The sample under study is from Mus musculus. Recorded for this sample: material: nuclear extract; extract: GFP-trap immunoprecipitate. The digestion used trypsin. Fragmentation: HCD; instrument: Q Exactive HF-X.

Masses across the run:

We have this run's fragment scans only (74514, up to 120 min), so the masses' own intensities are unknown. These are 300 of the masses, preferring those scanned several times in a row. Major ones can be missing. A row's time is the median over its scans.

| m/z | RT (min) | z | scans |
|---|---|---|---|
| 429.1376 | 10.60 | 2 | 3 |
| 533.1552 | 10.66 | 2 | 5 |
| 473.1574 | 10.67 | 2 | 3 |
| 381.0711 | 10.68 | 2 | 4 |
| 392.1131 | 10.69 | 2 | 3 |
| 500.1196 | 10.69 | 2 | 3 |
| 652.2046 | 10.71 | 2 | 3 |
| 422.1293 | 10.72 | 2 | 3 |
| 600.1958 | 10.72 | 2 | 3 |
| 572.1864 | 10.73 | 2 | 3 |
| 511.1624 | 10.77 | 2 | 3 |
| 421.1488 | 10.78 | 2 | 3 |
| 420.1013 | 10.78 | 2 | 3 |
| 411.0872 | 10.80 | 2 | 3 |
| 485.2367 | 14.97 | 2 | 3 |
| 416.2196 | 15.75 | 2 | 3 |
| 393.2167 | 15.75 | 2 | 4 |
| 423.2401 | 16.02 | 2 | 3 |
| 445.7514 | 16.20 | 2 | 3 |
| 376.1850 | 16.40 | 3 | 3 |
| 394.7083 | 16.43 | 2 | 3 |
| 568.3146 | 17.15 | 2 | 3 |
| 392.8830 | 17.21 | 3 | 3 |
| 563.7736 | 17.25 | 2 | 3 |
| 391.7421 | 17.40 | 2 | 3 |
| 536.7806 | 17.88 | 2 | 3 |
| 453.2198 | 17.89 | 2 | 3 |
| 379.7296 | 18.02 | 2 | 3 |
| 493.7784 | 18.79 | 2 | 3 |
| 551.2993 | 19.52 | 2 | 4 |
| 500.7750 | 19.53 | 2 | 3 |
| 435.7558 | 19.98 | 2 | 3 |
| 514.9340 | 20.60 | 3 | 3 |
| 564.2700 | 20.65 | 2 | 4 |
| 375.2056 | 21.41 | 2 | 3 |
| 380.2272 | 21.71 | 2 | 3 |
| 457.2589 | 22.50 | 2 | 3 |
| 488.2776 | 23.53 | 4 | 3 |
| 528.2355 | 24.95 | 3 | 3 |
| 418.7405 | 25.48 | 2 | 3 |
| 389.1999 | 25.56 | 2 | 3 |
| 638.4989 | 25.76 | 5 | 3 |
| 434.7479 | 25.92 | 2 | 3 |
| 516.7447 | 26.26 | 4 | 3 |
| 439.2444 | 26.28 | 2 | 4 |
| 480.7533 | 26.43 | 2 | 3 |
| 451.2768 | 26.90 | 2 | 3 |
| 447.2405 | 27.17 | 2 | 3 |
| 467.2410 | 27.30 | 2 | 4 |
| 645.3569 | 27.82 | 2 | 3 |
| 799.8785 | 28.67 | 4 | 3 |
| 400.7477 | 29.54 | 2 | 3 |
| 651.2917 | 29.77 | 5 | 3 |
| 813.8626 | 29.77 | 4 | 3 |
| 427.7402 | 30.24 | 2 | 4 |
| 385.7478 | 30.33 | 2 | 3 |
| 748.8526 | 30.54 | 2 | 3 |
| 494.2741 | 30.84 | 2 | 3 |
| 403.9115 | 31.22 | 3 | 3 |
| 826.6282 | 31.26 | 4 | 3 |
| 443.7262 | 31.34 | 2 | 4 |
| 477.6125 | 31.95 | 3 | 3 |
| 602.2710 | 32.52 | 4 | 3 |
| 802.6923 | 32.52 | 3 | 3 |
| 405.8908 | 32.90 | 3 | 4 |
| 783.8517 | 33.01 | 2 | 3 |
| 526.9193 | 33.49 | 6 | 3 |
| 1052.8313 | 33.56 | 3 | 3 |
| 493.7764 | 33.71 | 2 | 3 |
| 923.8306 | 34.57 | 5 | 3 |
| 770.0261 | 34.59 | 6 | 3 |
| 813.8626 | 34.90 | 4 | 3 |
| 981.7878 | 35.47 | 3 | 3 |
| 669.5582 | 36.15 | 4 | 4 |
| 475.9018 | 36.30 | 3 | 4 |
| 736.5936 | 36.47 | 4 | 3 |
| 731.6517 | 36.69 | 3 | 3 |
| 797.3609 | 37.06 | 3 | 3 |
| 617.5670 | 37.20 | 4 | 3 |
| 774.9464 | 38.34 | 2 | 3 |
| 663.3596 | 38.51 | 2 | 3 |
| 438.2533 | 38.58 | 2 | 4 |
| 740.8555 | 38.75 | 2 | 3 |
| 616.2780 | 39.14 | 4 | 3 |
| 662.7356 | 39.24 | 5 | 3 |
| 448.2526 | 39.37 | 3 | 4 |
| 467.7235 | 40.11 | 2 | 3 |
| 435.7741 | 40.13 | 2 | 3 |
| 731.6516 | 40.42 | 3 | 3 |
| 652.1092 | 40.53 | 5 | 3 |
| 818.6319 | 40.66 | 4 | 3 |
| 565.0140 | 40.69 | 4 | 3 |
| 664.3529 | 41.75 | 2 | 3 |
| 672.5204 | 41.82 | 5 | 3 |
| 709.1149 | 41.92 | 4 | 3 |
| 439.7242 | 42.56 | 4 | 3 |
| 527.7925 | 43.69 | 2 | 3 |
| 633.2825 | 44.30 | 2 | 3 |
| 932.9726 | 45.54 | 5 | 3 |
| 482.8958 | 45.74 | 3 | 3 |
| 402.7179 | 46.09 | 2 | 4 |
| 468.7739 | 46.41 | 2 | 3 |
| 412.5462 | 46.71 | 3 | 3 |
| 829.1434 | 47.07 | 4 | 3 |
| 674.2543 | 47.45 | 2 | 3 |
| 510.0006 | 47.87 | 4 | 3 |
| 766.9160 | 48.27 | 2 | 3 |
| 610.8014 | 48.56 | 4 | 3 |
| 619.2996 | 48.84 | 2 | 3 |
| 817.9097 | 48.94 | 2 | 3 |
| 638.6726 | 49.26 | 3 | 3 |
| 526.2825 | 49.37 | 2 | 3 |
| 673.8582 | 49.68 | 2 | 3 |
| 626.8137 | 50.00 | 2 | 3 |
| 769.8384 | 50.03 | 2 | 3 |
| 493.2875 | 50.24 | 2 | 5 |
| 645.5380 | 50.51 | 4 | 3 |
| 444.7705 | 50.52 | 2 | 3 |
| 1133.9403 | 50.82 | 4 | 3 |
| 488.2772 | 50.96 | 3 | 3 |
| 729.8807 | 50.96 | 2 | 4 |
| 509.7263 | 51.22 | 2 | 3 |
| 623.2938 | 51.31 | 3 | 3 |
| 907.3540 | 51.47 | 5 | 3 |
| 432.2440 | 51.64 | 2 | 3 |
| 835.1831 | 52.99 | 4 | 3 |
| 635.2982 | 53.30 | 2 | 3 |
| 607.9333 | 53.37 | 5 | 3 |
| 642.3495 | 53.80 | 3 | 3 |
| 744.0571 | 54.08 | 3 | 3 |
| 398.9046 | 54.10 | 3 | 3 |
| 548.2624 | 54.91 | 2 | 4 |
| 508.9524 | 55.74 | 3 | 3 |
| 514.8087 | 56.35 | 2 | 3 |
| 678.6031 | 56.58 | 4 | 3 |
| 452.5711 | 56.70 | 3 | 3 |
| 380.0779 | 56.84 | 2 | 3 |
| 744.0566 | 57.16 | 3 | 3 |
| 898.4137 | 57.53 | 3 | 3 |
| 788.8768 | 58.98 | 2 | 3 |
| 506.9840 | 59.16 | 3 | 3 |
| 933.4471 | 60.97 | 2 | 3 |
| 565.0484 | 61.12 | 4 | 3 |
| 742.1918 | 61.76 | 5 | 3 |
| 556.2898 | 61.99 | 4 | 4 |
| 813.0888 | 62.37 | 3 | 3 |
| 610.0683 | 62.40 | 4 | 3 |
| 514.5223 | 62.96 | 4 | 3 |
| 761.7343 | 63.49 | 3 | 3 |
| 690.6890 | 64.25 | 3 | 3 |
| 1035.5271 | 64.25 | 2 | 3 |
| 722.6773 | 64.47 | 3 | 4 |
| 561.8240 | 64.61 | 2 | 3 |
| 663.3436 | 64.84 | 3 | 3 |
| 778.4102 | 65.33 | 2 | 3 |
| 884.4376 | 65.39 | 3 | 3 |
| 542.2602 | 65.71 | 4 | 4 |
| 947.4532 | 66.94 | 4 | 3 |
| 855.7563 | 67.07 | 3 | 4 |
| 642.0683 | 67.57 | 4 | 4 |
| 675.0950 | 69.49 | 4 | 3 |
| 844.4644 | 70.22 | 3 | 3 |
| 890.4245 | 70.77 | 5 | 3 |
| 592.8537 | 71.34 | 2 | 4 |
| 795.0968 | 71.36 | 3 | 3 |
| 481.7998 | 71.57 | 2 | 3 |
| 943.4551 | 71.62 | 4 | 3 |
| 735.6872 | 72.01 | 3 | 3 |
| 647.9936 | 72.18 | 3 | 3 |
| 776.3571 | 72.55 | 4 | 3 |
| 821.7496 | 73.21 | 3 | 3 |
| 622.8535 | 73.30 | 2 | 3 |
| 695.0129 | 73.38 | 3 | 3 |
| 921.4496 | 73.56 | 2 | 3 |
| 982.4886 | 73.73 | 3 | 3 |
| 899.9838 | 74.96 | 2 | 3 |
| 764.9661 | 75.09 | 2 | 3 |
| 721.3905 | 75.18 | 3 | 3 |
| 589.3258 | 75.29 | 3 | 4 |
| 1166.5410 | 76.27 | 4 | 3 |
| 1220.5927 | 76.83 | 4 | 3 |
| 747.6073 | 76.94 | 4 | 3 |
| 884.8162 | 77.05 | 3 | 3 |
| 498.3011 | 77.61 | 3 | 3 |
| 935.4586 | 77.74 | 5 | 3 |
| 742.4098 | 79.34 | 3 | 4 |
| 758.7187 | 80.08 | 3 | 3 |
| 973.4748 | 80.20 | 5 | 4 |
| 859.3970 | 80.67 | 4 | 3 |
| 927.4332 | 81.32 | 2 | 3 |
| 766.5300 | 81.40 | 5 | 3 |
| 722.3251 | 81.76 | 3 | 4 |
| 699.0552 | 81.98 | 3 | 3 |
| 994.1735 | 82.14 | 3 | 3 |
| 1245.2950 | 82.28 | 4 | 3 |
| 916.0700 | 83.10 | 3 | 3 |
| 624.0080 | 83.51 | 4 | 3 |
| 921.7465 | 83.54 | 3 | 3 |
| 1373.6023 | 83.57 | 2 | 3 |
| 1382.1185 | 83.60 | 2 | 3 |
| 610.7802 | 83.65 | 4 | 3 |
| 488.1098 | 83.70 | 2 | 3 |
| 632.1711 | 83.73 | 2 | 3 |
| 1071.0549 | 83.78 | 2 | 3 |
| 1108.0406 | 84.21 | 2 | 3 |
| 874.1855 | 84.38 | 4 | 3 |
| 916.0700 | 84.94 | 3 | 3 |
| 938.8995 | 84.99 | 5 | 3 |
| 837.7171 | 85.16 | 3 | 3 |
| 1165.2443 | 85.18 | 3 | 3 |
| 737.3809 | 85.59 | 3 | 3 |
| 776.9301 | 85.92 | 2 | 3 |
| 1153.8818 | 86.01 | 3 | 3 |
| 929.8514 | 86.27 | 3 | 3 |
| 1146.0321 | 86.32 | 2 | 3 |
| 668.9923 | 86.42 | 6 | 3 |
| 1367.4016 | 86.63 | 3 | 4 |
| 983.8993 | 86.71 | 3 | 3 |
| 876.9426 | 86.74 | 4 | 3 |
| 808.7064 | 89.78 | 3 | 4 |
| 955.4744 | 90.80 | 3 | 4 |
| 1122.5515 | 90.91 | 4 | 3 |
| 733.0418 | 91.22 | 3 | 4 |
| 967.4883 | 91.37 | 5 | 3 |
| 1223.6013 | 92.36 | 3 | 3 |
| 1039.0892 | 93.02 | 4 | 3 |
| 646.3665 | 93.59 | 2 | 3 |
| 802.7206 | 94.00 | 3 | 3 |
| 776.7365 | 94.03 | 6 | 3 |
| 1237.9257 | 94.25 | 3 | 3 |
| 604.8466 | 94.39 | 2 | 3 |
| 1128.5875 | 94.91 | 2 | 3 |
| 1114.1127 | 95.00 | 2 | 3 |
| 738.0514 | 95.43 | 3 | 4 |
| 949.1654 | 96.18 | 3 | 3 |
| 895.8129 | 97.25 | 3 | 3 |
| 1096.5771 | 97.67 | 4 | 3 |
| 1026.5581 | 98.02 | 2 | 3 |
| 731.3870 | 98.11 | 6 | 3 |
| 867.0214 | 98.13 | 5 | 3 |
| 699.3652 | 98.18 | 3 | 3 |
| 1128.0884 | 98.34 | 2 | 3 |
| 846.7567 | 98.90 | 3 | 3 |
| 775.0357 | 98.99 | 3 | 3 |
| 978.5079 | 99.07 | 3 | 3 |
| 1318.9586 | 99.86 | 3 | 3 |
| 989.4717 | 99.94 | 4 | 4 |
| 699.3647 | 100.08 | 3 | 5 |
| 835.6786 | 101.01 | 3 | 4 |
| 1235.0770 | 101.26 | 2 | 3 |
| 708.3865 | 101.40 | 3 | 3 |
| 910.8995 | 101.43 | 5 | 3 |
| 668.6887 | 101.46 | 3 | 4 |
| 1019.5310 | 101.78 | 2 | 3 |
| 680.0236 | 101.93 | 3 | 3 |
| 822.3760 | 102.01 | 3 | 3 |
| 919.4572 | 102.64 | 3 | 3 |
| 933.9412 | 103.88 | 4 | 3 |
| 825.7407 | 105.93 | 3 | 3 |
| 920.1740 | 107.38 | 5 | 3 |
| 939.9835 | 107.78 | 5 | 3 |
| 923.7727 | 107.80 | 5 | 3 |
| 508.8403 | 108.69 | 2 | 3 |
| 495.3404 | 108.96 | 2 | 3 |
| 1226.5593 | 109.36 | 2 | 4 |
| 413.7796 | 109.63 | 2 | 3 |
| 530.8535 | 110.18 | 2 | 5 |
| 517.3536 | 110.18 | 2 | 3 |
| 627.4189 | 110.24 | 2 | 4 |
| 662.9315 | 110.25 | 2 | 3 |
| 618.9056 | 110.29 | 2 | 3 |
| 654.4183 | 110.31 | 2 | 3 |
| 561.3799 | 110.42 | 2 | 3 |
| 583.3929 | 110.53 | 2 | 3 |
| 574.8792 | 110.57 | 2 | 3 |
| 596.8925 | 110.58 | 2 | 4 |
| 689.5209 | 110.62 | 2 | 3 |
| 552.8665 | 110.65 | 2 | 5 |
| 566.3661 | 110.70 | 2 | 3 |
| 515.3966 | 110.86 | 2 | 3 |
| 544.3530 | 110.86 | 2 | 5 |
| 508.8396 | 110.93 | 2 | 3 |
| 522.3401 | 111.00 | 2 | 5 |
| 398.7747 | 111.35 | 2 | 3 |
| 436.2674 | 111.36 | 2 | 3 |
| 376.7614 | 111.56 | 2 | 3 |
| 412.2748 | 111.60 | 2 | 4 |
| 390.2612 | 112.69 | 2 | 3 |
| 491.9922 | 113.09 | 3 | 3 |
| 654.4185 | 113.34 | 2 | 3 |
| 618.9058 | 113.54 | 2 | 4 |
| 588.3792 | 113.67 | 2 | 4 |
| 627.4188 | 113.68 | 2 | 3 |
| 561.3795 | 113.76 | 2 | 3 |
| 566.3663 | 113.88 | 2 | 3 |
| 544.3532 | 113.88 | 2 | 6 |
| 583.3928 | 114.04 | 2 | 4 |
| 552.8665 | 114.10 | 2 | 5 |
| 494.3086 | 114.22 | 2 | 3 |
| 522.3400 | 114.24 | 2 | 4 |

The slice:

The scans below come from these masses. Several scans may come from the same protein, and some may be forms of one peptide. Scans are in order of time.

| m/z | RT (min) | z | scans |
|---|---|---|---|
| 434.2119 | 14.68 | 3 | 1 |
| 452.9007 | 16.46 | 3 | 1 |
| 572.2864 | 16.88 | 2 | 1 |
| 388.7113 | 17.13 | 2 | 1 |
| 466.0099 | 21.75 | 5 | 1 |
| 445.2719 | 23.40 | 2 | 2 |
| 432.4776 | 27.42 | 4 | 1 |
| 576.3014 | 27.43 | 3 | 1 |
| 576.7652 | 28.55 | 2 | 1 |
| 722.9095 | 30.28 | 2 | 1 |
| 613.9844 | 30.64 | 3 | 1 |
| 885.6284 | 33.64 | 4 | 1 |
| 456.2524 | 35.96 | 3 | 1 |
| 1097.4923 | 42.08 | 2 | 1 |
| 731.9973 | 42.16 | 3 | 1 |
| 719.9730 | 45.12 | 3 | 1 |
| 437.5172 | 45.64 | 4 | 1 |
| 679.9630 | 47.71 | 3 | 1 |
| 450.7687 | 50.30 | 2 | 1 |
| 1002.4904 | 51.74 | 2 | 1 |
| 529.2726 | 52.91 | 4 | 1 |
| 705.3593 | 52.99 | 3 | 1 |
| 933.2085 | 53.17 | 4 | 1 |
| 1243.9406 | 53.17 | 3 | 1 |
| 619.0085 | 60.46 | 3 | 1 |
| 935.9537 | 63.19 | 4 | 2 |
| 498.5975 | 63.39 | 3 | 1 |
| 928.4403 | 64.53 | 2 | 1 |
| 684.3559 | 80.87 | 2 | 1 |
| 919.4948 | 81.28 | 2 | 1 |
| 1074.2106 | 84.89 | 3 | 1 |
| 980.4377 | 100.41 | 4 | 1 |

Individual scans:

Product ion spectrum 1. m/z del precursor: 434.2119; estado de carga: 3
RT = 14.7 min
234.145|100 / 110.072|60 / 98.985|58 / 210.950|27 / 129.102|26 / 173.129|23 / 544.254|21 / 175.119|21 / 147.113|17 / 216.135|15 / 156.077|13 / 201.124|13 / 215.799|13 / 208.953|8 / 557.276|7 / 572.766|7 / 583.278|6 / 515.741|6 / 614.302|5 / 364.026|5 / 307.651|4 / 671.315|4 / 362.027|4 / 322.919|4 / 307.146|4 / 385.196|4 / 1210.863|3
Peaks accounted for: 175.119 [y1 +R], 515.741 [y13++], 544.254 [y14++ +G], 385.196 [b5], 307.146 [b9++], 557.276 [y5-NH3], 614.302 [y6-NH3], 307.651 [y6-NH3++], 671.315 [y7-NH3], 156.077 [b4-NH3++]
Peptide: GRGGGGGGGGGGGRER
Confidence in the match: fairly high, 90%

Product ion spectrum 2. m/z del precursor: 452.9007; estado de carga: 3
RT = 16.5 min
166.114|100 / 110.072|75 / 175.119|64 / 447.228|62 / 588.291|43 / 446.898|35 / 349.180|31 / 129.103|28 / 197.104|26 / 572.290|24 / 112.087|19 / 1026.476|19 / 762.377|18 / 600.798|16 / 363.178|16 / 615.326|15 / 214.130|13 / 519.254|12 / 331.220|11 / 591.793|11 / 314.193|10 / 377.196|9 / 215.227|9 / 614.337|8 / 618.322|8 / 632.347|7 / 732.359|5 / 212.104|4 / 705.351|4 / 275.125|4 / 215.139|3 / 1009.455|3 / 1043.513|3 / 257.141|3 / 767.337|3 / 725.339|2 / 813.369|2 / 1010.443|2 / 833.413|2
Peaks accounted for: 175.119 [y1 +R], 331.220 [y2 +R], 166.114 [y2++], 632.347 [y5 +SVD], 572.290 [y9++], 214.130 [b2 +GR], 377.196 [b3 +Y], 588.291 [b5 +PN], 363.178 [b6++ +H], 1026.476 [b9 +SVD], 591.793 [b10++ +R], 314.193 [y2-NH3], 614.337 [y5-H2O], 615.326 [y5-NH3], 197.104 [b2-NH3], 1009.455 [b9-NH3], 446.898 [p-H2O+++], 447.228 [p-NH3+++], 212.104 [PN internal], 110.072 [H immonium], 112.087 [R-NH3 immonium]
Peptide: GRYPNHSVDRR
Confidence in the match: high, 99%
Probably mixed in: AAGSVESQR, charge 2, m/z 452.73; its peaks: 519.254 [y4], 618.322 [y5], 705.351 [y6], 762.377 [y7], 833.413 [y8]

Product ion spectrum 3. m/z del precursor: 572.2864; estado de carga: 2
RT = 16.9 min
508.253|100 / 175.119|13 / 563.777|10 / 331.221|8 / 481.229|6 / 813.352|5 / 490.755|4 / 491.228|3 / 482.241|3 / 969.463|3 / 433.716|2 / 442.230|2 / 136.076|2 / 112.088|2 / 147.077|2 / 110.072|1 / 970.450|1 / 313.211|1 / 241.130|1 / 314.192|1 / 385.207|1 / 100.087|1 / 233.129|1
Compared with scan 2, the neutral mass is about 213.12 Da lighter. Shared peaks include that scan's y1 and y2. Moved by the same mass: that scan's b9 to 813.352 (b7 here).
Peaks accounted for: 175.119 [y1 +R], 331.221 [y2 +R], 385.207 [y6++], 442.230 [y7++ +N], 490.755 [y8++ +P], 813.352 [b7], 969.463 [b8 +R], 313.211 [y2-H2O], 314.192 [y2-NH3], 433.716 [y7-NH3++], 482.241 [y8-NH3++], 233.129 [a2], 563.777 [p-NH3++], 110.072 [H immonium], 112.088 [R-NH3 immonium], 136.076 [Y immonium]
Peptide: YPNHSVDRR
Confidence in the match: high, 99%

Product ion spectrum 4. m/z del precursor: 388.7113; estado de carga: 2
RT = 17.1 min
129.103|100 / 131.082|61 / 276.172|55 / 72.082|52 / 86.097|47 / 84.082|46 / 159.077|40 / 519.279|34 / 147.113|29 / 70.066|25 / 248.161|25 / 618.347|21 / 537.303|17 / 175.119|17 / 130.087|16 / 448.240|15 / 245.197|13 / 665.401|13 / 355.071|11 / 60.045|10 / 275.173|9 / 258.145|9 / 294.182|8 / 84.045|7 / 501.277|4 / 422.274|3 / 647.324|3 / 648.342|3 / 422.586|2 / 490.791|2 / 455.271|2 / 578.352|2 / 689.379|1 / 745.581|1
Peaks accounted for: 147.113 [y1 +K], 248.161 [y2 +T], 448.240 [y4 +AE], 519.279 [y5 +A], 618.347 [y6 +V], 689.379 [y7 +A], 159.077 [b2 +SA], 258.145 [b3 +V], 129.103 [y1-H2O], 130.087 [y1-NH3], 60.045 [a1], 131.082 [a2], 72.082 [V immonium], 84.045 [E-H2O immonium], 84.082 [K-NH3 immonium]
Peptide: SAVAAETK
Confidence in the match: high, 99%

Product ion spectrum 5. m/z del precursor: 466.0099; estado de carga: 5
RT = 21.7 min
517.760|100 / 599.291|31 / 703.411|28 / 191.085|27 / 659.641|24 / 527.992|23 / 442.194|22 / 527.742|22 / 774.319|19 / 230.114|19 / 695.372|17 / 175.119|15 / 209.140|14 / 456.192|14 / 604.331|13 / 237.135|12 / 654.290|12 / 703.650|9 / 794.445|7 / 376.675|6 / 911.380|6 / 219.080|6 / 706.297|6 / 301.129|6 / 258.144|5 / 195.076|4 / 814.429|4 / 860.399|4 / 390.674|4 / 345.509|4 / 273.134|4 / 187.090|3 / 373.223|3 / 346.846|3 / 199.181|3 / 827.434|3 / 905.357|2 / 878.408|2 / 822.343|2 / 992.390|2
Peaks accounted for: 175.119 [y1 +R], 517.760 [y9++], 345.509 [y9+++], 599.291 [y10++ +Y], 659.641 [y17+++], 219.080 [b2 +SM], 992.390 [b9], 191.085 [a2], 273.134 [HY-CO internal], 301.129 [HY internal]
Peptide: SMMGDREGQHYPERHGGPER
Confidence in the match: fairly high, 90%

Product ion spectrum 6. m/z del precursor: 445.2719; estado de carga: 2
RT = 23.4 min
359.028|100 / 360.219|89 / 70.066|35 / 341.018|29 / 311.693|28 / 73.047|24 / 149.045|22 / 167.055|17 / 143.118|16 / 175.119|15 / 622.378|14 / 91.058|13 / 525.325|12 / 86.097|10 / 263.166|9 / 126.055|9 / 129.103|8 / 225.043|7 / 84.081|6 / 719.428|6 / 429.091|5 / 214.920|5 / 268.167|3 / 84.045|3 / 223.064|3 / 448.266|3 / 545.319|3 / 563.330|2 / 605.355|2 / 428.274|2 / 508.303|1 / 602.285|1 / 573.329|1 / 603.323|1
Peaks accounted for: 175.119 [y1 +R], 428.274 [y3 +PR], 525.325 [y4 +P], 263.166 [y4++], 622.378 [y5 +P], 311.693 [y5++], 719.428 [y6 +P], 360.219 [y6++], 268.167 [b3 +GLP], 508.303 [y4-NH3], 605.355 [y5-NH3], 143.118 [a2], 448.266 [PPPR internal], 545.319 [PPPPR internal], 70.066 [P immonium], 86.097 [L/I immonium]
Peptide: GLPPPPRR
Confidence in the match: high, 98%

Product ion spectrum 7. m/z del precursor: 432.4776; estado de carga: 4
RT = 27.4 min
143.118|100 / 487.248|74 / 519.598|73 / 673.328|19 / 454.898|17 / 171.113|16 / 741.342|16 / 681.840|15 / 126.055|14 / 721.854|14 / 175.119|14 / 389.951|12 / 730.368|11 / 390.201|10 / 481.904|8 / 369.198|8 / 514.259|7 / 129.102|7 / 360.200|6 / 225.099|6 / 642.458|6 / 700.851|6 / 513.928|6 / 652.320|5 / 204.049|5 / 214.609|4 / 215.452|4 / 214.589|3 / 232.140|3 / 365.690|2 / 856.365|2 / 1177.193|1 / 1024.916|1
Compared with scan 6, the neutral mass is about 837.35 Da heavier. The peaks in common include scan 6's y1. Shifted by that mass, divided by the ion's charge: scan 6's y4++ to 681.840 (y11++ here), y5++ to 730.368 (y12++ here).
Peaks accounted for: 175.119 [y1 +R], 232.140 [y2 +G], 369.198 [y3 +H], 741.342 [y6 +WGE], 856.365 [y7 +D], 681.840 [y11++], 454.898 [y11+++], 730.368 [y12++ +P], 487.248 [y12+++], 365.690 [y12++++], 519.598 [y13+++ +P], 389.951 [y13++++], 171.113 [b2 +GL], 673.328 [y11-NH3++], 721.854 [y12-NH3++], 143.118 [a2], 390.201 [y13++++ iso1]
Peptide: GLPPPPRRDWGEHGR
Confidence in the match: high, 99%

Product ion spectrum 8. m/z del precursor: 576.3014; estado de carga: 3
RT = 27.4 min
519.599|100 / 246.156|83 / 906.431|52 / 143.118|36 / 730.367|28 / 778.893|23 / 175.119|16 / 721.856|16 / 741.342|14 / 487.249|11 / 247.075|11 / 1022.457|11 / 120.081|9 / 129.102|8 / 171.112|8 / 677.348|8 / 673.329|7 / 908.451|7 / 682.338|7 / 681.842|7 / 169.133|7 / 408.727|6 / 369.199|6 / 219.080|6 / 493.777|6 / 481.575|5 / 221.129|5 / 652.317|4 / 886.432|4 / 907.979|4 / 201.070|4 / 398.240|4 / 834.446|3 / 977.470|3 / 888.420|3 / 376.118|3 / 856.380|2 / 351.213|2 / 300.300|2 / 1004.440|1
The same neutral mass as scan 7, in a different charge state and at about the same time. Shared peaks include scan 7's b2, y1, y3, y6, y11++, y12++, y12+++ and y13+++.
Peaks accounted for: 175.119 [y1 +R], 369.199 [y3 +HG], 741.342 [y6 +WGE], 681.842 [y11++], 730.367 [y12++ +P], 487.249 [y12+++], 778.893 [y13++ +P], 519.599 [y13+++], 171.112 [b2 +GL], 493.777 [b9++], 673.329 [y11-NH3++], 721.856 [y12-NH3++], 143.118 [a2], 351.213 [PPR internal], 682.338 [y11++ iso1]
Peptide: GLPPPPRRDWGEHGR
Confidence in the match: high, 99%

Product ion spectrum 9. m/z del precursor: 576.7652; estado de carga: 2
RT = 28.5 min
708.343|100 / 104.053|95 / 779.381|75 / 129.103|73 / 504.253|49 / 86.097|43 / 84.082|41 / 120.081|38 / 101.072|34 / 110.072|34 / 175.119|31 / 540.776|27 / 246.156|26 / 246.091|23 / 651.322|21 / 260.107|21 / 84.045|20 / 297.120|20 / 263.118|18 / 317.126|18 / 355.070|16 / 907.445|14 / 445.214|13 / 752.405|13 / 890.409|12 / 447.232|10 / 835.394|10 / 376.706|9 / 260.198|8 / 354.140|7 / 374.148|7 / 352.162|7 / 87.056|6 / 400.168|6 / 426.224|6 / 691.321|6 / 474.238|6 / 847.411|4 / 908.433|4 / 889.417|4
Peaks accounted for: 175.119 [y1 +R], 447.232 [y4 +GQS], 504.253 [y5 +G], 651.322 [y6 +F], 708.343 [y7 +G], 779.381 [y8 +A], 907.445 [y9 +Q], 246.091 [b3 +GGM], 374.148 [b4 +Q], 691.321 [y7-NH3], 890.409 [y9-NH3], 445.214 [y9-H2O++], 87.056 [a2], 260.107 [MQ internal], 317.126 [GMQ internal], 84.045 [Q-NH3 immonium], 101.072 [Q immonium], 104.053 [M immonium], 120.081 [F immonium]
Peptide: GGMQAGFGGQSR
Confidence in the match: high, 99%

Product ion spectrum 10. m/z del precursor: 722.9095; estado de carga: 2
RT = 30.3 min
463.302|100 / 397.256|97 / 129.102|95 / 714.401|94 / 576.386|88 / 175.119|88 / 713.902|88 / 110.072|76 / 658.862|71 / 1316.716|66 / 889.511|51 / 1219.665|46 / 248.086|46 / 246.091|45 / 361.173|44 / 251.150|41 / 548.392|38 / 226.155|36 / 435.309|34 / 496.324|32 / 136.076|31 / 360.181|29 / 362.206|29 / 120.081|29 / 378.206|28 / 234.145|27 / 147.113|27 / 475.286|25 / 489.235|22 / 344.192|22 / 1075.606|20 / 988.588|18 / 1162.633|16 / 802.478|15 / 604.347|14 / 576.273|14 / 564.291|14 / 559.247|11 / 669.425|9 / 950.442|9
Peaks accounted for: 175.119 [y1 +R], 604.347 [y5], 802.478 [y7 +VV], 889.511 [y8 +S], 988.588 [y9 +V], 1075.606 [y10 +S], 1162.633 [y11 +S], 1219.665 [y12 +G], 1316.716 [y13 +P], 658.862 [y13++], 226.155 [b2 +KP], 713.902 [p-H2O++], 714.401 [p-NH3++], 361.173 [SSVS internal]
Peptide: KPGSSVSVVQVTTR
Confidence in the match: high, 99%

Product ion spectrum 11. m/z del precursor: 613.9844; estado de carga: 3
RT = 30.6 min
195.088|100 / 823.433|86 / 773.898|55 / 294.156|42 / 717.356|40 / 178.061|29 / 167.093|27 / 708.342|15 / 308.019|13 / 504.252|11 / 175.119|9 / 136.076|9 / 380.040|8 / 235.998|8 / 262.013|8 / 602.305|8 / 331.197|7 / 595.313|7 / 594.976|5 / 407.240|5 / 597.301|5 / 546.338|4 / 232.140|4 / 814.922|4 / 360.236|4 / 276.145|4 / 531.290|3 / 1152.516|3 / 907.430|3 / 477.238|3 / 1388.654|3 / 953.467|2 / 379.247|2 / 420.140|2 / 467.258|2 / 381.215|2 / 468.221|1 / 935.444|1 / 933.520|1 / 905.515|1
Relative to scan 9, this peptide measures about 687.42 Da heavier. Recurring here: that scan's y1, y5, y7 and y9.
Peaks accounted for: 175.119 [y1 +R], 504.252 [y5], 708.342 [y7 +GF], 907.430 [y9 +QA], 1152.516 [y12 +GGM], 717.356 [y14++ +PR(+28.03)], 773.898 [y15++ +I], 823.433 [y16++ +V], 594.976 [y17+++ +H], 195.088 [b2 +GH], 294.156 [b3 +V], 407.240 [b4 +I], 467.258 [b9++], 531.290 [b10++ +Q], 595.313 [b12++ +AG], 814.922 [y16-NH3++], 276.145 [b3-H2O], 167.093 [a2], 379.247 [a4]
Peptide: GHVIPR(+28.03)GGMQAGFGGQSR
Confidence in the match: fairly high, 85%

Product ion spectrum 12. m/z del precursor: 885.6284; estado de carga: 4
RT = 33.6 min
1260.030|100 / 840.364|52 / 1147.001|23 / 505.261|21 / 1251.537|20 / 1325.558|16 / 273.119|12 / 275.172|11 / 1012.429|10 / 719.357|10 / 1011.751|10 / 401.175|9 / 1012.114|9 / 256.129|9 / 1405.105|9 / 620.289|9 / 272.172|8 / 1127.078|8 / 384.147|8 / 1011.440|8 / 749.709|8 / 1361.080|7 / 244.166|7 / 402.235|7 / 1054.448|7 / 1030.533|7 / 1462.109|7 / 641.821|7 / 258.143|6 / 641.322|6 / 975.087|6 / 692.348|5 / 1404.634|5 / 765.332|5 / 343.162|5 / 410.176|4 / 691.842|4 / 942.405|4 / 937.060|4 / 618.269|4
Peaks accounted for: no ion series assigned
Peptide: no reliable match

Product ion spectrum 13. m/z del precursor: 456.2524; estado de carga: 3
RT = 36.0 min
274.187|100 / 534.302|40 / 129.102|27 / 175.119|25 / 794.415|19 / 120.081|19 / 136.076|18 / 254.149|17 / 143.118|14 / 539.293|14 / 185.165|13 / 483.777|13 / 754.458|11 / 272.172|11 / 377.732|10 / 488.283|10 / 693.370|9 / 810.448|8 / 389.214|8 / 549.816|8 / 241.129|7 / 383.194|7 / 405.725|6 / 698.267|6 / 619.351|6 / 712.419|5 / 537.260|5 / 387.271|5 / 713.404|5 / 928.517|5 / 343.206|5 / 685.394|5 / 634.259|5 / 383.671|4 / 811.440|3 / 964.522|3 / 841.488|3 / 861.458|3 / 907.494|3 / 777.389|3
Peaks accounted for: 175.119 [y1 +R], 274.187 [y2 +V], 389.214 [y3 +D], 488.283 [y4 +V], 810.448 [y7 +PPQ], 405.725 [y7++], 483.777 [y8++ +R], 534.302 [y9++ +T], 619.351 [y11++ +GI], 383.194 [b4-H2O], 539.293 [b5-H2O], 861.458 [b8-H2O]
Peptide: EGITRPPQVDVR
Confidence in the match: high, 99%

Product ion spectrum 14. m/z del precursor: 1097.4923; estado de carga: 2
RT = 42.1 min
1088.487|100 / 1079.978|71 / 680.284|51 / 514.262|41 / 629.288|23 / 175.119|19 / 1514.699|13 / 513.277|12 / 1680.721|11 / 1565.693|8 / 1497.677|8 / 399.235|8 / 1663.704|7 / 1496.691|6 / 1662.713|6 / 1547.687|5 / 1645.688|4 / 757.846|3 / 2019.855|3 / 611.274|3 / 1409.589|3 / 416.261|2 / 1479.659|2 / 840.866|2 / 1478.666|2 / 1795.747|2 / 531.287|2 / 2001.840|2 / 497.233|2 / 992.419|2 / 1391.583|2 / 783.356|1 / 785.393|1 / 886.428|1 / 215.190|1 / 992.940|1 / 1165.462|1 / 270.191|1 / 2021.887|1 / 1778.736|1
Peaks accounted for: 175.119 [y1 +R], 680.284 [y6], 1409.589 [y13], 1565.693 [y14 +R], 783.356 [y14++], 1680.721 [y15 +D], 840.866 [y15++], 1795.747 [y16 +D], 270.191 [b2 +RL], 399.235 [b3 +E], 514.262 [b4 +D], 629.288 [b5 +D], 785.393 [b6 +R], 1514.699 [b13], 757.846 [b13++], 2019.855 [b18], 1391.583 [y13-H2O], 1547.687 [y14-H2O], 1662.713 [y15-H2O], 1663.704 [y15-NH3], 497.233 [b4-NH3], 611.274 [b5-H2O], 1496.691 [b13-H2O], 1497.677 [b13-NH3], 2001.840 [b18-H2O], 1088.487 [p-H2O++]
Peptide: RLEDDRAWQGTADGGMMER
Confidence in the match: fairly high, 90%

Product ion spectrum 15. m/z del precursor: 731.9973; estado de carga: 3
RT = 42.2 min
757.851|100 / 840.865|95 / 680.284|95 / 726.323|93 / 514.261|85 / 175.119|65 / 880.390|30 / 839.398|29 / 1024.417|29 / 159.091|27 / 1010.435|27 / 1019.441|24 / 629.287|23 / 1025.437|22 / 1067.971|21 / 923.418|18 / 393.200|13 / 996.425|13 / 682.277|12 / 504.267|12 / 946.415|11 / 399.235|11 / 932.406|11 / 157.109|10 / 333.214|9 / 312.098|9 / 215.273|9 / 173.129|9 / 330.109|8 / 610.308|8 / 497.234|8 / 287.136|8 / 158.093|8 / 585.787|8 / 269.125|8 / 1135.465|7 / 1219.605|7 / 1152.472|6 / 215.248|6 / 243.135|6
Same neutral mass as scan 14, at another charge and at about the same time. Shared peaks include that scan's b3, b4, b5, b13++, y1, y6 and y15++.
Peaks accounted for: 175.119 [y1 +R], 680.284 [y6], 1024.417 [y10], 1152.472 [y11 +Q], 840.865 [y15++], 1019.441 [y18++ +LED], 399.235 [b3 +RLE], 514.261 [b4 +D], 629.287 [b5 +D], 393.200 [b6++ +R], 585.787 [b9++ +AWQ], 757.851 [b13++], 880.390 [b16++ +GGM], 1010.435 [b18++ +ME], 157.109 [y1-H2O], 158.093 [y1-NH3], 287.136 [y2-NH3], 497.234 [b4-NH3], 839.398 [b7-NH3], 726.323 [p-NH3+++], 243.135 [LE internal], 159.091 [W immonium]
Peptide: RLEDDRAWQGTADGGMMER
Confidence in the match: high, 99%

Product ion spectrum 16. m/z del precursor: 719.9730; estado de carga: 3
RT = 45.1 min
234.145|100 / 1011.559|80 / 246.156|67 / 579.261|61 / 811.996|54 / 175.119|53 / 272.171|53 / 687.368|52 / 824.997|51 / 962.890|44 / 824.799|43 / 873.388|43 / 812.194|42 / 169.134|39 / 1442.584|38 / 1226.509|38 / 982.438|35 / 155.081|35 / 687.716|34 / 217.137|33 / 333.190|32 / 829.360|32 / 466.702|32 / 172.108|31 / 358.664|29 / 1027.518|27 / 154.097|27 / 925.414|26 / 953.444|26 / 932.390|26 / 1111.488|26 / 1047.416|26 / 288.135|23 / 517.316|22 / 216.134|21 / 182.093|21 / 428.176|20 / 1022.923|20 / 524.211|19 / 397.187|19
Peaks accounted for: 234.145 [y2 +SK], 579.261 [y5 +SEE], 358.664 [y6++ +H], 932.390 [y8 +SE], 466.702 [y8++], 1047.416 [y9 +D], 524.211 [y9++], 1022.923 [y17++], 925.414 [b7], 982.438 [b8 +G], 1111.488 [b9 +E], 1226.509 [b10 +D], 1442.584 [b12 +SE], 962.890 [b16++], 216.134 [y2-H2O], 217.137 [a2]
Peptide: LMDRFDFGEDSEHSEESK
Confidence in the match: fairly high, 90%

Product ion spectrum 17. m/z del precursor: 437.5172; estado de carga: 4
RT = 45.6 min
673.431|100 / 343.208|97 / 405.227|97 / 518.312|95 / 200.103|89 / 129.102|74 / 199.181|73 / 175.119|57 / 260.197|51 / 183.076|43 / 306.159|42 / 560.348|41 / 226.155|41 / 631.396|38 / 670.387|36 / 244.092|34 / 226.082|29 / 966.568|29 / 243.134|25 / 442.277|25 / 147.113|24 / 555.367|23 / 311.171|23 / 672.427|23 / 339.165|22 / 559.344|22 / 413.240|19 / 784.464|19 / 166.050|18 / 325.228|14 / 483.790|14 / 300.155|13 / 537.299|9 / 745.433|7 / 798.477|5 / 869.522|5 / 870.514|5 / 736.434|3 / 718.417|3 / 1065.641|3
Peaks accounted for: 175.119 [y1 +R], 343.208 [y3 +PA], 442.277 [y4 +V], 670.387 [y6 +DL], 798.477 [y7 +K], 869.522 [y8 +A], 966.568 [y9 +P], 483.790 [y9++], 1065.641 [y10 +V], 199.181 [a2]
Peptide: LIETPKVPAKDLVPAR
Confidence in the match: high, 99%
Probably mixed in: ENILVMR, charge 2, m/z 437.74; its peaks: 244.092 [b2], 306.159 [y2], 405.227 [y3], 518.312 [y4], 631.396 [y5], 745.433 [y6]

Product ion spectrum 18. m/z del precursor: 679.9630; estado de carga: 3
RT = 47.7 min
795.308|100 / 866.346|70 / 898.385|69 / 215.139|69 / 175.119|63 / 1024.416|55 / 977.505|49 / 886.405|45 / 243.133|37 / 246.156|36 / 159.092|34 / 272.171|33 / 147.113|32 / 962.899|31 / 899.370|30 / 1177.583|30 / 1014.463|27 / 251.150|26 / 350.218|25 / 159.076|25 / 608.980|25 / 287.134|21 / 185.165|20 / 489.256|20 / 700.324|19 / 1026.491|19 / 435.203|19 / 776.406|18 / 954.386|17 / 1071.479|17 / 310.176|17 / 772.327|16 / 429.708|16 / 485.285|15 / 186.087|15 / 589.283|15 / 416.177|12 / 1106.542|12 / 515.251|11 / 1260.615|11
Against scan 15, the neutral mass is about 156.10 Da lighter. Shared peaks include scan 15's y1 and y10. Moved by the same mass: that scan's b3 to 243.133 (b2 here).
Peaks accounted for: 175.119 [y1 +R], 435.203 [y3 +ME], 795.308 [y7], 866.346 [y8 +A], 1024.416 [y10 +GT], 898.385 [y16++], 962.899 [y17++ +E], 243.133 [b2 +LE], 700.324 [b6], 886.405 [b7 +W], 1014.463 [b8 +Q], 1071.479 [b9 +G], 287.134 [y2-NH3], 954.386 [y17-NH3++], 215.139 [a2], 159.076 [GT internal], 186.087 [QG internal], 159.092 [W immonium]
Peptide: LEDDRAWQGTADGGMMER
Confidence in the match: high, 99%

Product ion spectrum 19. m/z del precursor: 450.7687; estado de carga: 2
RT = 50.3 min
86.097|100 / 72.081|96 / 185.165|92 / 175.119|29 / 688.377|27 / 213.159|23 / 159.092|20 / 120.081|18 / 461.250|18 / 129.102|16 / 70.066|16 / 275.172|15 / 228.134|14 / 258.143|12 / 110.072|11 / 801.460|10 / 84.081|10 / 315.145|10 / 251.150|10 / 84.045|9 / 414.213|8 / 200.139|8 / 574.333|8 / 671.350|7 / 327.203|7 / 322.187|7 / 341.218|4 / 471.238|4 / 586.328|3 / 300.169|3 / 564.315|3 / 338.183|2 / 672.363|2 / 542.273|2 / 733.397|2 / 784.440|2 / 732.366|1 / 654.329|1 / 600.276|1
Peaks accounted for: 275.172 [y2 +QK], 461.250 [y3 +W], 574.333 [y4 +L], 688.377 [y5 +N], 801.460 [y6 +L], 213.159 [b2 +VL], 327.203 [b3 +N], 129.102 [y1-H2O], 258.143 [y2-NH3], 671.350 [y5-NH3], 784.440 [y6-NH3], 185.165 [a2], 200.139 [LN-CO internal], 228.134 [LN internal], 300.169 [LW internal], 315.145 [WQ internal], 341.218 [LNL internal], 414.213 [NLW internal], 542.273 [NLWQ internal], 72.081 [V immonium], 84.045 [Q-NH3 immonium], 84.081 [K-NH3 immonium], 86.097 [L/I immonium], 159.092 [W immonium]
Peptide: VLNLWQK
Confidence in the match: high, 99%

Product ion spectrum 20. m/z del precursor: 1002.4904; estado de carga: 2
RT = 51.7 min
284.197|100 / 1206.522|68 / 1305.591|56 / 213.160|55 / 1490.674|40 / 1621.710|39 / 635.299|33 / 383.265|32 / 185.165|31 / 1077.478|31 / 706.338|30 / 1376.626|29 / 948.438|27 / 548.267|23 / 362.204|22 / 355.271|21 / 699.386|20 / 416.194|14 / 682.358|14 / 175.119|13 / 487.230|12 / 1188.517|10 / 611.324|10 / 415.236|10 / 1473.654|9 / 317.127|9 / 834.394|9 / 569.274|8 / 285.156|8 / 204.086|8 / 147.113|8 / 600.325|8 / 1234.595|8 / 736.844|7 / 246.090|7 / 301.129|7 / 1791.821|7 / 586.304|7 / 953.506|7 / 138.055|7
Peaks accounted for: 147.113 [y1 +K], 362.204 [y3 +SQ], 548.267 [y5 +GE], 635.299 [y6 +S], 706.338 [y7 +A], 834.394 [y8 +Q], 948.438 [y9 +N], 1077.478 [y10 +E], 1206.522 [y11 +E], 1305.591 [y12 +V], 1376.626 [y13 +A], 1490.674 [y14 +N], 1621.710 [y15 +M], 1791.821 [y17 +AV], 213.160 [b2 +VI], 284.197 [b3 +A], 383.265 [b4 +V], 699.386 [b7 +MNA], 1188.517 [y11-H2O], 1473.654 [y14-NH3], 611.324 [b6-NH3], 682.358 [b7-NH3], 185.165 [a2], 355.271 [a4], 246.090 [MN internal], 285.156 [NAV internal], 317.127 [MNA internal], 415.236 [IAVM internal], 416.194 [AVMN internal]
Peptide: VIAVMNAVEENQASGESQK
Confidence in the match: high, 99%

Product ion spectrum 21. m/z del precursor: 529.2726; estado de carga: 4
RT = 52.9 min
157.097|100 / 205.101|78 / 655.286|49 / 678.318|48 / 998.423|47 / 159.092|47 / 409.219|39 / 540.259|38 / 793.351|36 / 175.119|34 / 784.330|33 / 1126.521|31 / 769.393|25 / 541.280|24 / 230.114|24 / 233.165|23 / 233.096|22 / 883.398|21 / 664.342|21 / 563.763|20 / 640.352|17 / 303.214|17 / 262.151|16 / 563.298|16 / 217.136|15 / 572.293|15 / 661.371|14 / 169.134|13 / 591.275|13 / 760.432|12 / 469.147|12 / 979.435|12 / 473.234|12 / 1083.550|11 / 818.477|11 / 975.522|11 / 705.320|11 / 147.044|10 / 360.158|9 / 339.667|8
Peaks accounted for: 175.119 [y1 +R], 541.280 [y5], 640.352 [y6 +V], 769.393 [y7 +E], 1083.550 [y10 +DAK], 664.342 [y12++ +MI], 591.275 [b5], 233.165 [a2]
Peptide: FLESNPVMIDAKEVSAAHR
Confidence in the match: fairly high, 90%

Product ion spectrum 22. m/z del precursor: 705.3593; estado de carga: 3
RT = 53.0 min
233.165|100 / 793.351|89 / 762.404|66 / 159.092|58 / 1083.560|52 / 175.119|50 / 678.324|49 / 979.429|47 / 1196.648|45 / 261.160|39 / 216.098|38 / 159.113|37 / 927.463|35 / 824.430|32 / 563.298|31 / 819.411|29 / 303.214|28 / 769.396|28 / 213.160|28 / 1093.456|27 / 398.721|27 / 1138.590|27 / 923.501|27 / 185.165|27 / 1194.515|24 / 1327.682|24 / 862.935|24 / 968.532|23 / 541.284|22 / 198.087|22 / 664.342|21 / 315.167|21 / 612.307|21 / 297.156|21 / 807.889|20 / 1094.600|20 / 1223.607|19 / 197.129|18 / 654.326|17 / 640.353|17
Same neutral mass as scan 21, at another charge and at about the same time. Shared peaks include that scan's y1, y5, y6, y7, y10 and y12++.
Peaks accounted for: 175.119 [y1 +R], 541.284 [y5], 640.353 [y6 +V], 769.396 [y7 +E], 968.532 [y9 +AK], 1083.560 [y10 +D], 1196.648 [y11 +I], 1327.682 [y12 +M], 664.342 [y12++], 762.404 [y14++ +PV], 862.935 [y16++ +SN], 927.463 [y17++ +E], 261.160 [b2 +FL], 233.165 [a2], 197.129 [PV internal], 315.167 [DAK internal]
Peptide: FLESNPVMIDAKEVSAAHR
Confidence in the match: high, 99%

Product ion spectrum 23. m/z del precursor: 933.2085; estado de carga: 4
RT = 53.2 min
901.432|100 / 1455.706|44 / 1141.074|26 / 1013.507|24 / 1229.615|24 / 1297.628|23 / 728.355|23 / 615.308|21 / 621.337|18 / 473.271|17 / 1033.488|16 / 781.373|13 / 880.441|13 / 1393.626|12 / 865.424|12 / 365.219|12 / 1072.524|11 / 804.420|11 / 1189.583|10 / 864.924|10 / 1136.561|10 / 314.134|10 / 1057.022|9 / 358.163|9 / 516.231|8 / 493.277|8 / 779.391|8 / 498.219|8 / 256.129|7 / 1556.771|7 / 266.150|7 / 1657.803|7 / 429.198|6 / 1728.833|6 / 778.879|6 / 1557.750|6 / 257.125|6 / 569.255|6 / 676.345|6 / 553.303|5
Peaks accounted for: 804.420 [y8], 1033.488 [y11 +GGD], 1229.615 [y13 +PV], 615.308 [y13++], 1455.706 [y15 +PE], 728.355 [y15++], 1556.771 [y16 +T], 778.879 [y16++], 1657.803 [y17 +T], 1728.833 [y18 +A], 864.924 [y18++], 1013.507 [y21++ +PTV], 1057.022 [y22++ +S], 1141.074 [y24++ +PA], 1297.628 [y27++ +PTD], 865.424 [y27+++], 358.163 [b3 +VEE], 429.198 [b4 +A], 516.231 [b5 +S], 781.373 [b8 +PPA], 880.441 [b9 +V], 1136.561 [b11 +QQ], 901.432 [y9-H2O], 1189.583 [y25-H2O++], 498.219 [b5-H2O], 256.129 [ASP internal], 257.125 [QQ internal], 266.150 [PPA internal], 314.134 [PTD internal], 365.219 [PPAV internal], 493.277 [PPAVQ internal], 569.255 [PTDPAS internal], 621.337 [PPAVQQ internal]
Peptide: VEEASPPAVQQPTDPASPTVATTPEPVGGDAGDKNATK
Confidence in the match: fairly high, 90%

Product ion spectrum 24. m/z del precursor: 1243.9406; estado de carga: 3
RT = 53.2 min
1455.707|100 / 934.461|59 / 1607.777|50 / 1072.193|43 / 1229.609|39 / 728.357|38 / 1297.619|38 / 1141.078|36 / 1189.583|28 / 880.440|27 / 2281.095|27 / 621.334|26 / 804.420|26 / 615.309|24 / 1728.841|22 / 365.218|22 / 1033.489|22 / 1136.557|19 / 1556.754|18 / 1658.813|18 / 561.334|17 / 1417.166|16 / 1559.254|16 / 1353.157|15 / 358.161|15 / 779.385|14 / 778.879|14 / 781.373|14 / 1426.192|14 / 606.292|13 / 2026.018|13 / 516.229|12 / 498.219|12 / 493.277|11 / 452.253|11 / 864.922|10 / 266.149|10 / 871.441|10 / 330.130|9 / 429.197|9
Same neutral mass as scan 23, at another charge and at about the same time. The peaks in common include that scan's y15, y15++, y16, y16++, y18, y18++, y24++ and y27++.
Peaks accounted for: 561.334 [y5], 804.420 [y8 +AGD], 1033.489 [y11 +GGD], 1229.609 [y13 +PV], 615.309 [y13++], 1455.707 [y15 +PE], 728.357 [y15++], 1556.754 [y16 +T], 778.879 [y16++], 1728.841 [y18 +AT], 864.922 [y18++], 2026.018 [y21 +PTV], 1141.078 [y24++ +PAS], 1297.619 [y27++ +PTD], 358.161 [b3 +VEE], 429.197 [b4 +A], 516.229 [b5 +S], 781.373 [b8 +PPA], 880.440 [b9 +V], 1136.557 [b11 +QQ], 1189.583 [y25-H2O++], 1353.157 [y28-NH3++], 1417.166 [y29-NH3++], 498.219 [b5-H2O], 266.149 [PPA internal], 330.130 [EEA internal], 365.218 [PPAV internal], 493.277 [PPAVQ internal], 621.334 [PPAVQQ internal], 779.385 [y16++ iso1]
Peptide: VEEASPPAVQQPTDPASPTVATTPEPVGGDAGDKNATK
Confidence in the match: fairly high, 90%

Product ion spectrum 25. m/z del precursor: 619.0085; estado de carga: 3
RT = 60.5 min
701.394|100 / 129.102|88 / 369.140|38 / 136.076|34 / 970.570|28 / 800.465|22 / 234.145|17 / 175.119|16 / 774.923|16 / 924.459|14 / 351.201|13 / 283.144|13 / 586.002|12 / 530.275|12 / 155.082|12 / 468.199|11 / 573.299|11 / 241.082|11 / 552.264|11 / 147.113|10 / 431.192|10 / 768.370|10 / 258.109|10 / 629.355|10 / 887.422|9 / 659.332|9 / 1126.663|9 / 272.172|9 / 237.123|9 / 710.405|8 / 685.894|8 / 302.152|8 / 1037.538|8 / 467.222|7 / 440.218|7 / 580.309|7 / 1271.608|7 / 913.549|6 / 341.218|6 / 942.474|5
Peaks accounted for: 147.113 [y1 +K], 234.145 [y2 +S], 701.394 [y6], 351.201 [y6++], 800.465 [y7 +V], 913.549 [y8 +L], 970.570 [y9 +G], 1126.663 [y11 +GV], 629.355 [y12++ +M], 685.894 [y13++ +L], 258.109 [b2 +QE], 942.474 [b9], 129.102 [y1-H2O], 241.082 [b2-NH3], 369.140 [b3-NH3], 467.222 [b4-H2O], 580.309 [b5-H2O], 768.370 [b7-H2O], 924.459 [b9-H2O], 1037.538 [b10-H2O], 302.152 [LMG internal], 341.218 [QVL internal]
Peptide: QEQVLMGVGLVPVRDSK
Confidence in the match: high, 99%

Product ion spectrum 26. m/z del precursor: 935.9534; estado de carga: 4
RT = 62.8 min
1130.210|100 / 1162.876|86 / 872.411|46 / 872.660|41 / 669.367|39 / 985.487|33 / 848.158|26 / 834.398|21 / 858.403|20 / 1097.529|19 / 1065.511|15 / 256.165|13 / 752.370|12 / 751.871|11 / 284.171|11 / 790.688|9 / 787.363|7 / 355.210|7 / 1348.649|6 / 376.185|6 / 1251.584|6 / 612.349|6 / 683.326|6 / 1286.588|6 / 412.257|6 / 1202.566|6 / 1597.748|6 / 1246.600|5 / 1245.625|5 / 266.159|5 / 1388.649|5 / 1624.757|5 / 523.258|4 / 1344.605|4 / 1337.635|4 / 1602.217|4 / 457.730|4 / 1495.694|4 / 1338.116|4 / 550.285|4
Peaks accounted for: 284.171 [y2 +HK], 355.210 [y3 +A], 612.349 [y6 +GTV], 669.367 [y7 +G], 457.730 [y9++ +NM], 985.487 [y10 +A], 1245.625 [y12 +FL], 1337.635 [y25++], 1597.748 [y29++], 1065.511 [y29+++], 1130.210 [y31+++ +PP], 256.165 [b3 +AAI], 266.159 [y2-H2O]
Peptide: AAIPPPVYEEPDRPRS(+79.97)PTGPSNSFLANMGGTVAHK
Confidence in the match: low, 50%
Runners-up: AAIPPPVYEEPDRPRSPTGPS(+79.97)NSFLANMGGTVAHK (very low, 10%); AAIPPPVYEEPDRPRSPTGPSNS(+79.97)FLANMGGTVAHK (very low, 10%)
The site of the modification is ambiguous.

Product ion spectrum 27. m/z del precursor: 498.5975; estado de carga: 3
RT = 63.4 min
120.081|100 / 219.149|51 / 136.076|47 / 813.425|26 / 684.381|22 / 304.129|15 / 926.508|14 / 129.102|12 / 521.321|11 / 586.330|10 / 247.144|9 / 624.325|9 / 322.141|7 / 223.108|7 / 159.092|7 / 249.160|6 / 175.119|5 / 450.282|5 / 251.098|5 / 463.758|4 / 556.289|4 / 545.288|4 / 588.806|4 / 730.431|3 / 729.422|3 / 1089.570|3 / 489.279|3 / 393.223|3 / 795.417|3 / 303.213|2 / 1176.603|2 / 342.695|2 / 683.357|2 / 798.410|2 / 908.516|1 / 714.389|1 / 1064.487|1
Peaks accounted for: 303.213 [y2 +RK], 450.282 [y3 +F], 521.321 [y4 +A], 684.381 [y5 +Y], 342.695 [y5++], 813.425 [y6 +E], 926.508 [y7 +L], 463.758 [y7++], 1089.570 [y8 +Y], 545.288 [y8++], 1176.603 [y9 +S], 588.806 [y9++], 624.325 [y10++ +A], 247.144 [b2 +FV], 129.102 [y1-H2O], 795.417 [y6-H2O], 219.149 [a2], 304.129 [ASY-H2O internal], 322.141 [ASY internal], 120.081 [F immonium], 136.076 [Y immonium]
Peptide: FVASYLEYAFRK
Confidence in the match: high, 99%

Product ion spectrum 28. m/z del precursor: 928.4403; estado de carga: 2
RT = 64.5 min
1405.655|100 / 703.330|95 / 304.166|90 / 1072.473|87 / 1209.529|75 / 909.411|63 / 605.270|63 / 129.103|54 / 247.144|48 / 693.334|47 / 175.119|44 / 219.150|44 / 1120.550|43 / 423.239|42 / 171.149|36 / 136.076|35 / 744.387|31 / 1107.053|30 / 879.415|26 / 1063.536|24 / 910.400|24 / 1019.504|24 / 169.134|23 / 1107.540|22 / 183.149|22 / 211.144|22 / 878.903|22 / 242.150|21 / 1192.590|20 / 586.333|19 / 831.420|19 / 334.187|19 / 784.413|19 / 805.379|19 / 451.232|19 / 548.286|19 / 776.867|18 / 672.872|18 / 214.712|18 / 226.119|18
Peaks accounted for: 175.119 [y1 +R], 693.334 [y6], 909.411 [y8 +TD], 1072.473 [y9 +Y], 1209.529 [y10 +H], 605.270 [y10++], 1405.655 [y12 +PV], 703.330 [y12++], 776.867 [y13++ +F], 805.379 [y14++ +G], 878.903 [y15++ +F], 247.144 [b2 +VF], 304.166 [b3 +G], 451.232 [b4 +F], 548.286 [b5 +P], 784.413 [b7 +VH], 219.150 [a2], 423.239 [a4], 334.187 [PVH internal], 136.076 [Y immonium]
Peptide: VFGFPVHYTDVSNMSR
Confidence in the match: high, 99%

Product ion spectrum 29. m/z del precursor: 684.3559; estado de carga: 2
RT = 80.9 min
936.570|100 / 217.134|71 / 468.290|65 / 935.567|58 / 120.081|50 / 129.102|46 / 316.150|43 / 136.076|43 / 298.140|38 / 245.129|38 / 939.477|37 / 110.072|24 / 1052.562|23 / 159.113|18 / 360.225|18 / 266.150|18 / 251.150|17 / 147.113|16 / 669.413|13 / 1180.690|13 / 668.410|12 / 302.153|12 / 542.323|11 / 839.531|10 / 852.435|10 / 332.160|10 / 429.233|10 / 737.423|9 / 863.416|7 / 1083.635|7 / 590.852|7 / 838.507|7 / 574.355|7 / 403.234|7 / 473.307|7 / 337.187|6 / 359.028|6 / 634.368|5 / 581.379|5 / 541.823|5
Peaks accounted for: 147.113 [y1 +K], 360.225 [y4 +GGV], 473.307 [y5 +I], 574.355 [y6 +T], 737.423 [y7 +Y], 939.477 [y9 +SD], 1052.562 [y10 +L], 316.150 [b3 +(+42.01)-SSV], 429.233 [b4 +L], 129.102 [y1-H2O], 298.140 [b3-H2O], 136.076 [Y immonium]
Peptide: (+42.01)-SSVLSDYTIGGVK
Confidence in the match: high, 99%
Probably mixed in: VSPFPGLSIPVPR, charge 2, m/z 683.40; its peaks: 468.290 [y4], 581.379 [y5], 668.410 [y6], 935.567 [y9]

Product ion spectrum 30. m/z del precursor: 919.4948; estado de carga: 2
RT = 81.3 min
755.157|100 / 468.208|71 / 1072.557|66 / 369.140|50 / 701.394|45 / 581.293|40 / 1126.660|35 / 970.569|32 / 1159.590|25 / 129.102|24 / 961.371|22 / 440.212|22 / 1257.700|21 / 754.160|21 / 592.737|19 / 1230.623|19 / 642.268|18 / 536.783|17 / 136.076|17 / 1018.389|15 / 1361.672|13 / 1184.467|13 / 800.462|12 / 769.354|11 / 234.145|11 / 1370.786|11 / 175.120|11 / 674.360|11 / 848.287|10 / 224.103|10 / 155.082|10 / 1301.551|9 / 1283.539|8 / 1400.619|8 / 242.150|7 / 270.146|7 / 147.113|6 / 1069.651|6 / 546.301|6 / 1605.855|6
Relative to scan 25, the neutral mass is about 17.03 Da lighter. Shared peaks include scan 25's y1, y2, y6, y7, y9 and y11.
Peaks accounted for: 147.113 [y1 +K], 234.145 [y2 +S], 701.394 [y6], 800.462 [y7 +V], 970.569 [y9 +GL], 1126.660 [y11 +GV], 1257.700 [y12 +M], 1370.786 [y13 +L], 369.140 [b3 +(-17.03)-QEQ], 468.208 [b4 +V], 581.293 [b5 +L], 769.354 [b7 +MG], 129.102 [y1-H2O], 440.212 [a4]
Peptide: (-17.03)-QEQVLMGVGLVPVRDSK
Confidence in the match: high, 99%

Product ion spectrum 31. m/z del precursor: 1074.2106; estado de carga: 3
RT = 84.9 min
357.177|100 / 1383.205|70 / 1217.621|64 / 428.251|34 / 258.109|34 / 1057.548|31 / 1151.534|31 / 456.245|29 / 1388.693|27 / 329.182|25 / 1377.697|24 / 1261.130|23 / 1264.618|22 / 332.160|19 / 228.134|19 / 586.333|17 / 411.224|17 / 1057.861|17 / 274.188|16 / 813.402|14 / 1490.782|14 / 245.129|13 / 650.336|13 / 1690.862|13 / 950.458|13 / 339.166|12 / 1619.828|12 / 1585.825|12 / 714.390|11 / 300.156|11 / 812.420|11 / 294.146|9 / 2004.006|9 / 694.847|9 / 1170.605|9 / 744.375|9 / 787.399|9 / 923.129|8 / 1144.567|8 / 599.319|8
Peaks accounted for: 650.336 [y6], 813.402 [y7 +Y], 950.458 [y8 +H], 1151.534 [y10 +SN], 1264.618 [y11 +L], 1377.697 [y12 +L], 1490.782 [y13 +I], 1619.828 [y14 +E], 1690.862 [y15 +A], 2004.006 [y18 +ANQ], 1261.130 [y23++], 228.134 [b3 +VGA], 357.177 [b4 +E], 456.245 [b5 +V], 787.399 [b8 +PFS], 1217.621 [b12], 339.166 [b4-H2O], 329.182 [a4], 428.251 [a5], 245.129 [PF internal], 258.109 [GAE internal], 300.156 [AEV internal], 332.160 [PFS internal], 599.319 [PFSPGL internal]
Peptide: VGAEVPFSPGLYANQAEILLSNHYTSSEVK
Confidence in the match: high, 99%

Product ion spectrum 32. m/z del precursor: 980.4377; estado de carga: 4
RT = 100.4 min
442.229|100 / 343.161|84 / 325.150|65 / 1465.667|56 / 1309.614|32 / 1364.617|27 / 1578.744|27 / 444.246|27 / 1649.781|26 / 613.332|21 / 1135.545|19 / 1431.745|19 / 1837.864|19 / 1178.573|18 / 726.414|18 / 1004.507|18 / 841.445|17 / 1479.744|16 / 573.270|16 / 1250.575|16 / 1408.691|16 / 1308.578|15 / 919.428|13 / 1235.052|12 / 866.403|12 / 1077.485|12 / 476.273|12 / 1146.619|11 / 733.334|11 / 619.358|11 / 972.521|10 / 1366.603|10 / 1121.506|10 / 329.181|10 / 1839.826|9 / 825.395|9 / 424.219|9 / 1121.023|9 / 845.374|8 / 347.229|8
Peaks accounted for: 347.229 [y3 +LSK], 476.273 [y4 +E], 613.332 [y5 +H], 726.414 [y6 +L], 841.445 [y7 +D], 1004.507 [y8 +Y], 1135.545 [y9 +M], 1250.575 [y10 +D], 1364.617 [y11 +N], 1465.667 [y12 +T], 733.334 [y12++], 1578.744 [y13 +L], 1649.781 [y14 +A], 825.395 [y14++], 1837.864 [y16 +GM], 919.428 [y16++], 1077.485 [y19++ +ANM], 1235.052 [y22++ +NNS], 1308.578 [y23++ +F], 343.161 [b3 +(+42.01)-ATQ], 442.229 [b4 +V], 573.270 [b5 +M], 845.374 [b8 +GQS], 325.150 [b3-H2O], 424.219 [b4-H2O], 329.181 [TQV internal]
Peptide: (+42.01)-ATQVMGQSSGGGSLFNNSANMGMALTNDMYDLHELSK
Confidence in the match: high, 99%

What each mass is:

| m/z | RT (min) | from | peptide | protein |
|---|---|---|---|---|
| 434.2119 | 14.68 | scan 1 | GRGGGGGGGGGGGRER | U2af1 |
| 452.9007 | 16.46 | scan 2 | GRYPNHSVDRR | Safb |
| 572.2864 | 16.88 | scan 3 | YPNHSVDRR | Safb |
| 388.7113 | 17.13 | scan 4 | SAVAAETK | Rest |
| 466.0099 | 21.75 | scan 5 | SMMGDREGQHYPERHGGPER | Safb |
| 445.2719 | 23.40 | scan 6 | GLPPPPRR | Safb (or a close relative) |
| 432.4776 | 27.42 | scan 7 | GLPPPPRRDWGEHGR | Safb |
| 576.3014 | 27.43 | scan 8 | GLPPPPRRDWGEHGR | Safb |
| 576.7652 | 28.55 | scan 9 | GGMQAGFGGQSR | Safb |
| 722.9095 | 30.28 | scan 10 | KPGSSVSVVQVTTR | Rest |
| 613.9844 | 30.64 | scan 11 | GHVIPR(+28.03)GGMQAGFGGQSR | Safb |
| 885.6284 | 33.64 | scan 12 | unknown | - |
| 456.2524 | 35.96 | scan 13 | EGITRPPQVDVR | Scaf8 |
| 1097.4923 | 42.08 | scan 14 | RLEDDRAWQGTADGGMMER | Safb |
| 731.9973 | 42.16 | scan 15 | RLEDDRAWQGTADGGMMER | Safb |
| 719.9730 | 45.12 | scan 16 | LMDRFDFGEDSEHSEESK | Scaf8 |
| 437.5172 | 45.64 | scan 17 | LIETPKVPAKDLVPAR | Cdca5 |
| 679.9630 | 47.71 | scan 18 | LEDDRAWQGTADGGMMER | Safb |
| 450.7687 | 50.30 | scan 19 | VLNLWQK | Scaf8 (or a close relative) |
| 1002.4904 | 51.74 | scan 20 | VIAVMNAVEENQASGESQK | Dnmt3a |
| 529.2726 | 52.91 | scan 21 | FLESNPVMIDAKEVSAAHR | Dnmt3a |
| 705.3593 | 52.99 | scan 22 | FLESNPVMIDAKEVSAAHR | Dnmt3a |
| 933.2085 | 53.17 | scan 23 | VEEASPPAVQQPTDPASPTVATTPEPVGGDAGDKNATK | Dnmt3a |
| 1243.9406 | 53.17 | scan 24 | VEEASPPAVQQPTDPASPTVATTPEPVGGDAGDKNATK | Dnmt3a |
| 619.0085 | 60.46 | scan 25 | QEQVLMGVGLVPVRDSK | Rest |
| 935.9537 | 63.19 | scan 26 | AAIPPPVYEEPDRPRS(+79.97)PTGPSNSFLANMGGTVAHK (only a guess) | Rbm17, if the peptide is right |
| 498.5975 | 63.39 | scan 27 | FVASYLEYAFRK | Toe1 |
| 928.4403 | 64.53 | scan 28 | VFGFPVHYTDVSNMSR | Dnmt3a |
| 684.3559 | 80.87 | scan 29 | (+42.01)-SSVLSDYTIGGVK | Brip1 |
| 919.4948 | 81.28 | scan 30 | (-17.03)-QEQVLMGVGLVPVRDSK | Rest |
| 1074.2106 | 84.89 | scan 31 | VGAEVPFSPGLYANQAEILLSNHYTSSEVK | Nup210 |
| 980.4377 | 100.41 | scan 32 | (+42.01)-ATQVMGQSSGGGSLFNNSANMGMALTNDMYDLHELSK | Rest |

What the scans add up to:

- Scans 2, 3, 5, 6, 7, 8, 9, 11, 14, 15 and 18: 9 peptides of Scaffold attachment factor B1 (Safb, D3YXK2). These scans cover residues 777-787, 792-811, 833-866 and 907-924 of its 937 residues. 1 of the peptides could also come from a close relative.
- Scans 4, 10, 25, 30 and 32: 4 peptides of RE1-silencing transcription factor (Rest, Q8VIG1). These scans cover residues 2-38, 474-487, 491-498 and 816-832 of its 1082 residues.
- Scans 13, 16 and 19: 3 peptides of SR-related and CTD-associated factor 8 (Scaf8, Q6DID3). These scans cover residues 113-119, 263-280 and 1023-1034 of its 1268 residues. 1 of the peptides could also come from a close relative.
- Scans 20, 21, 22, 23, 24 and 28: 4 peptides of DNA (cytosine-5)-methyltransferase 3A (Dnmt3a, O88508). These scans cover residues 216-272, 768-786 and 863-878 of its 908 residues.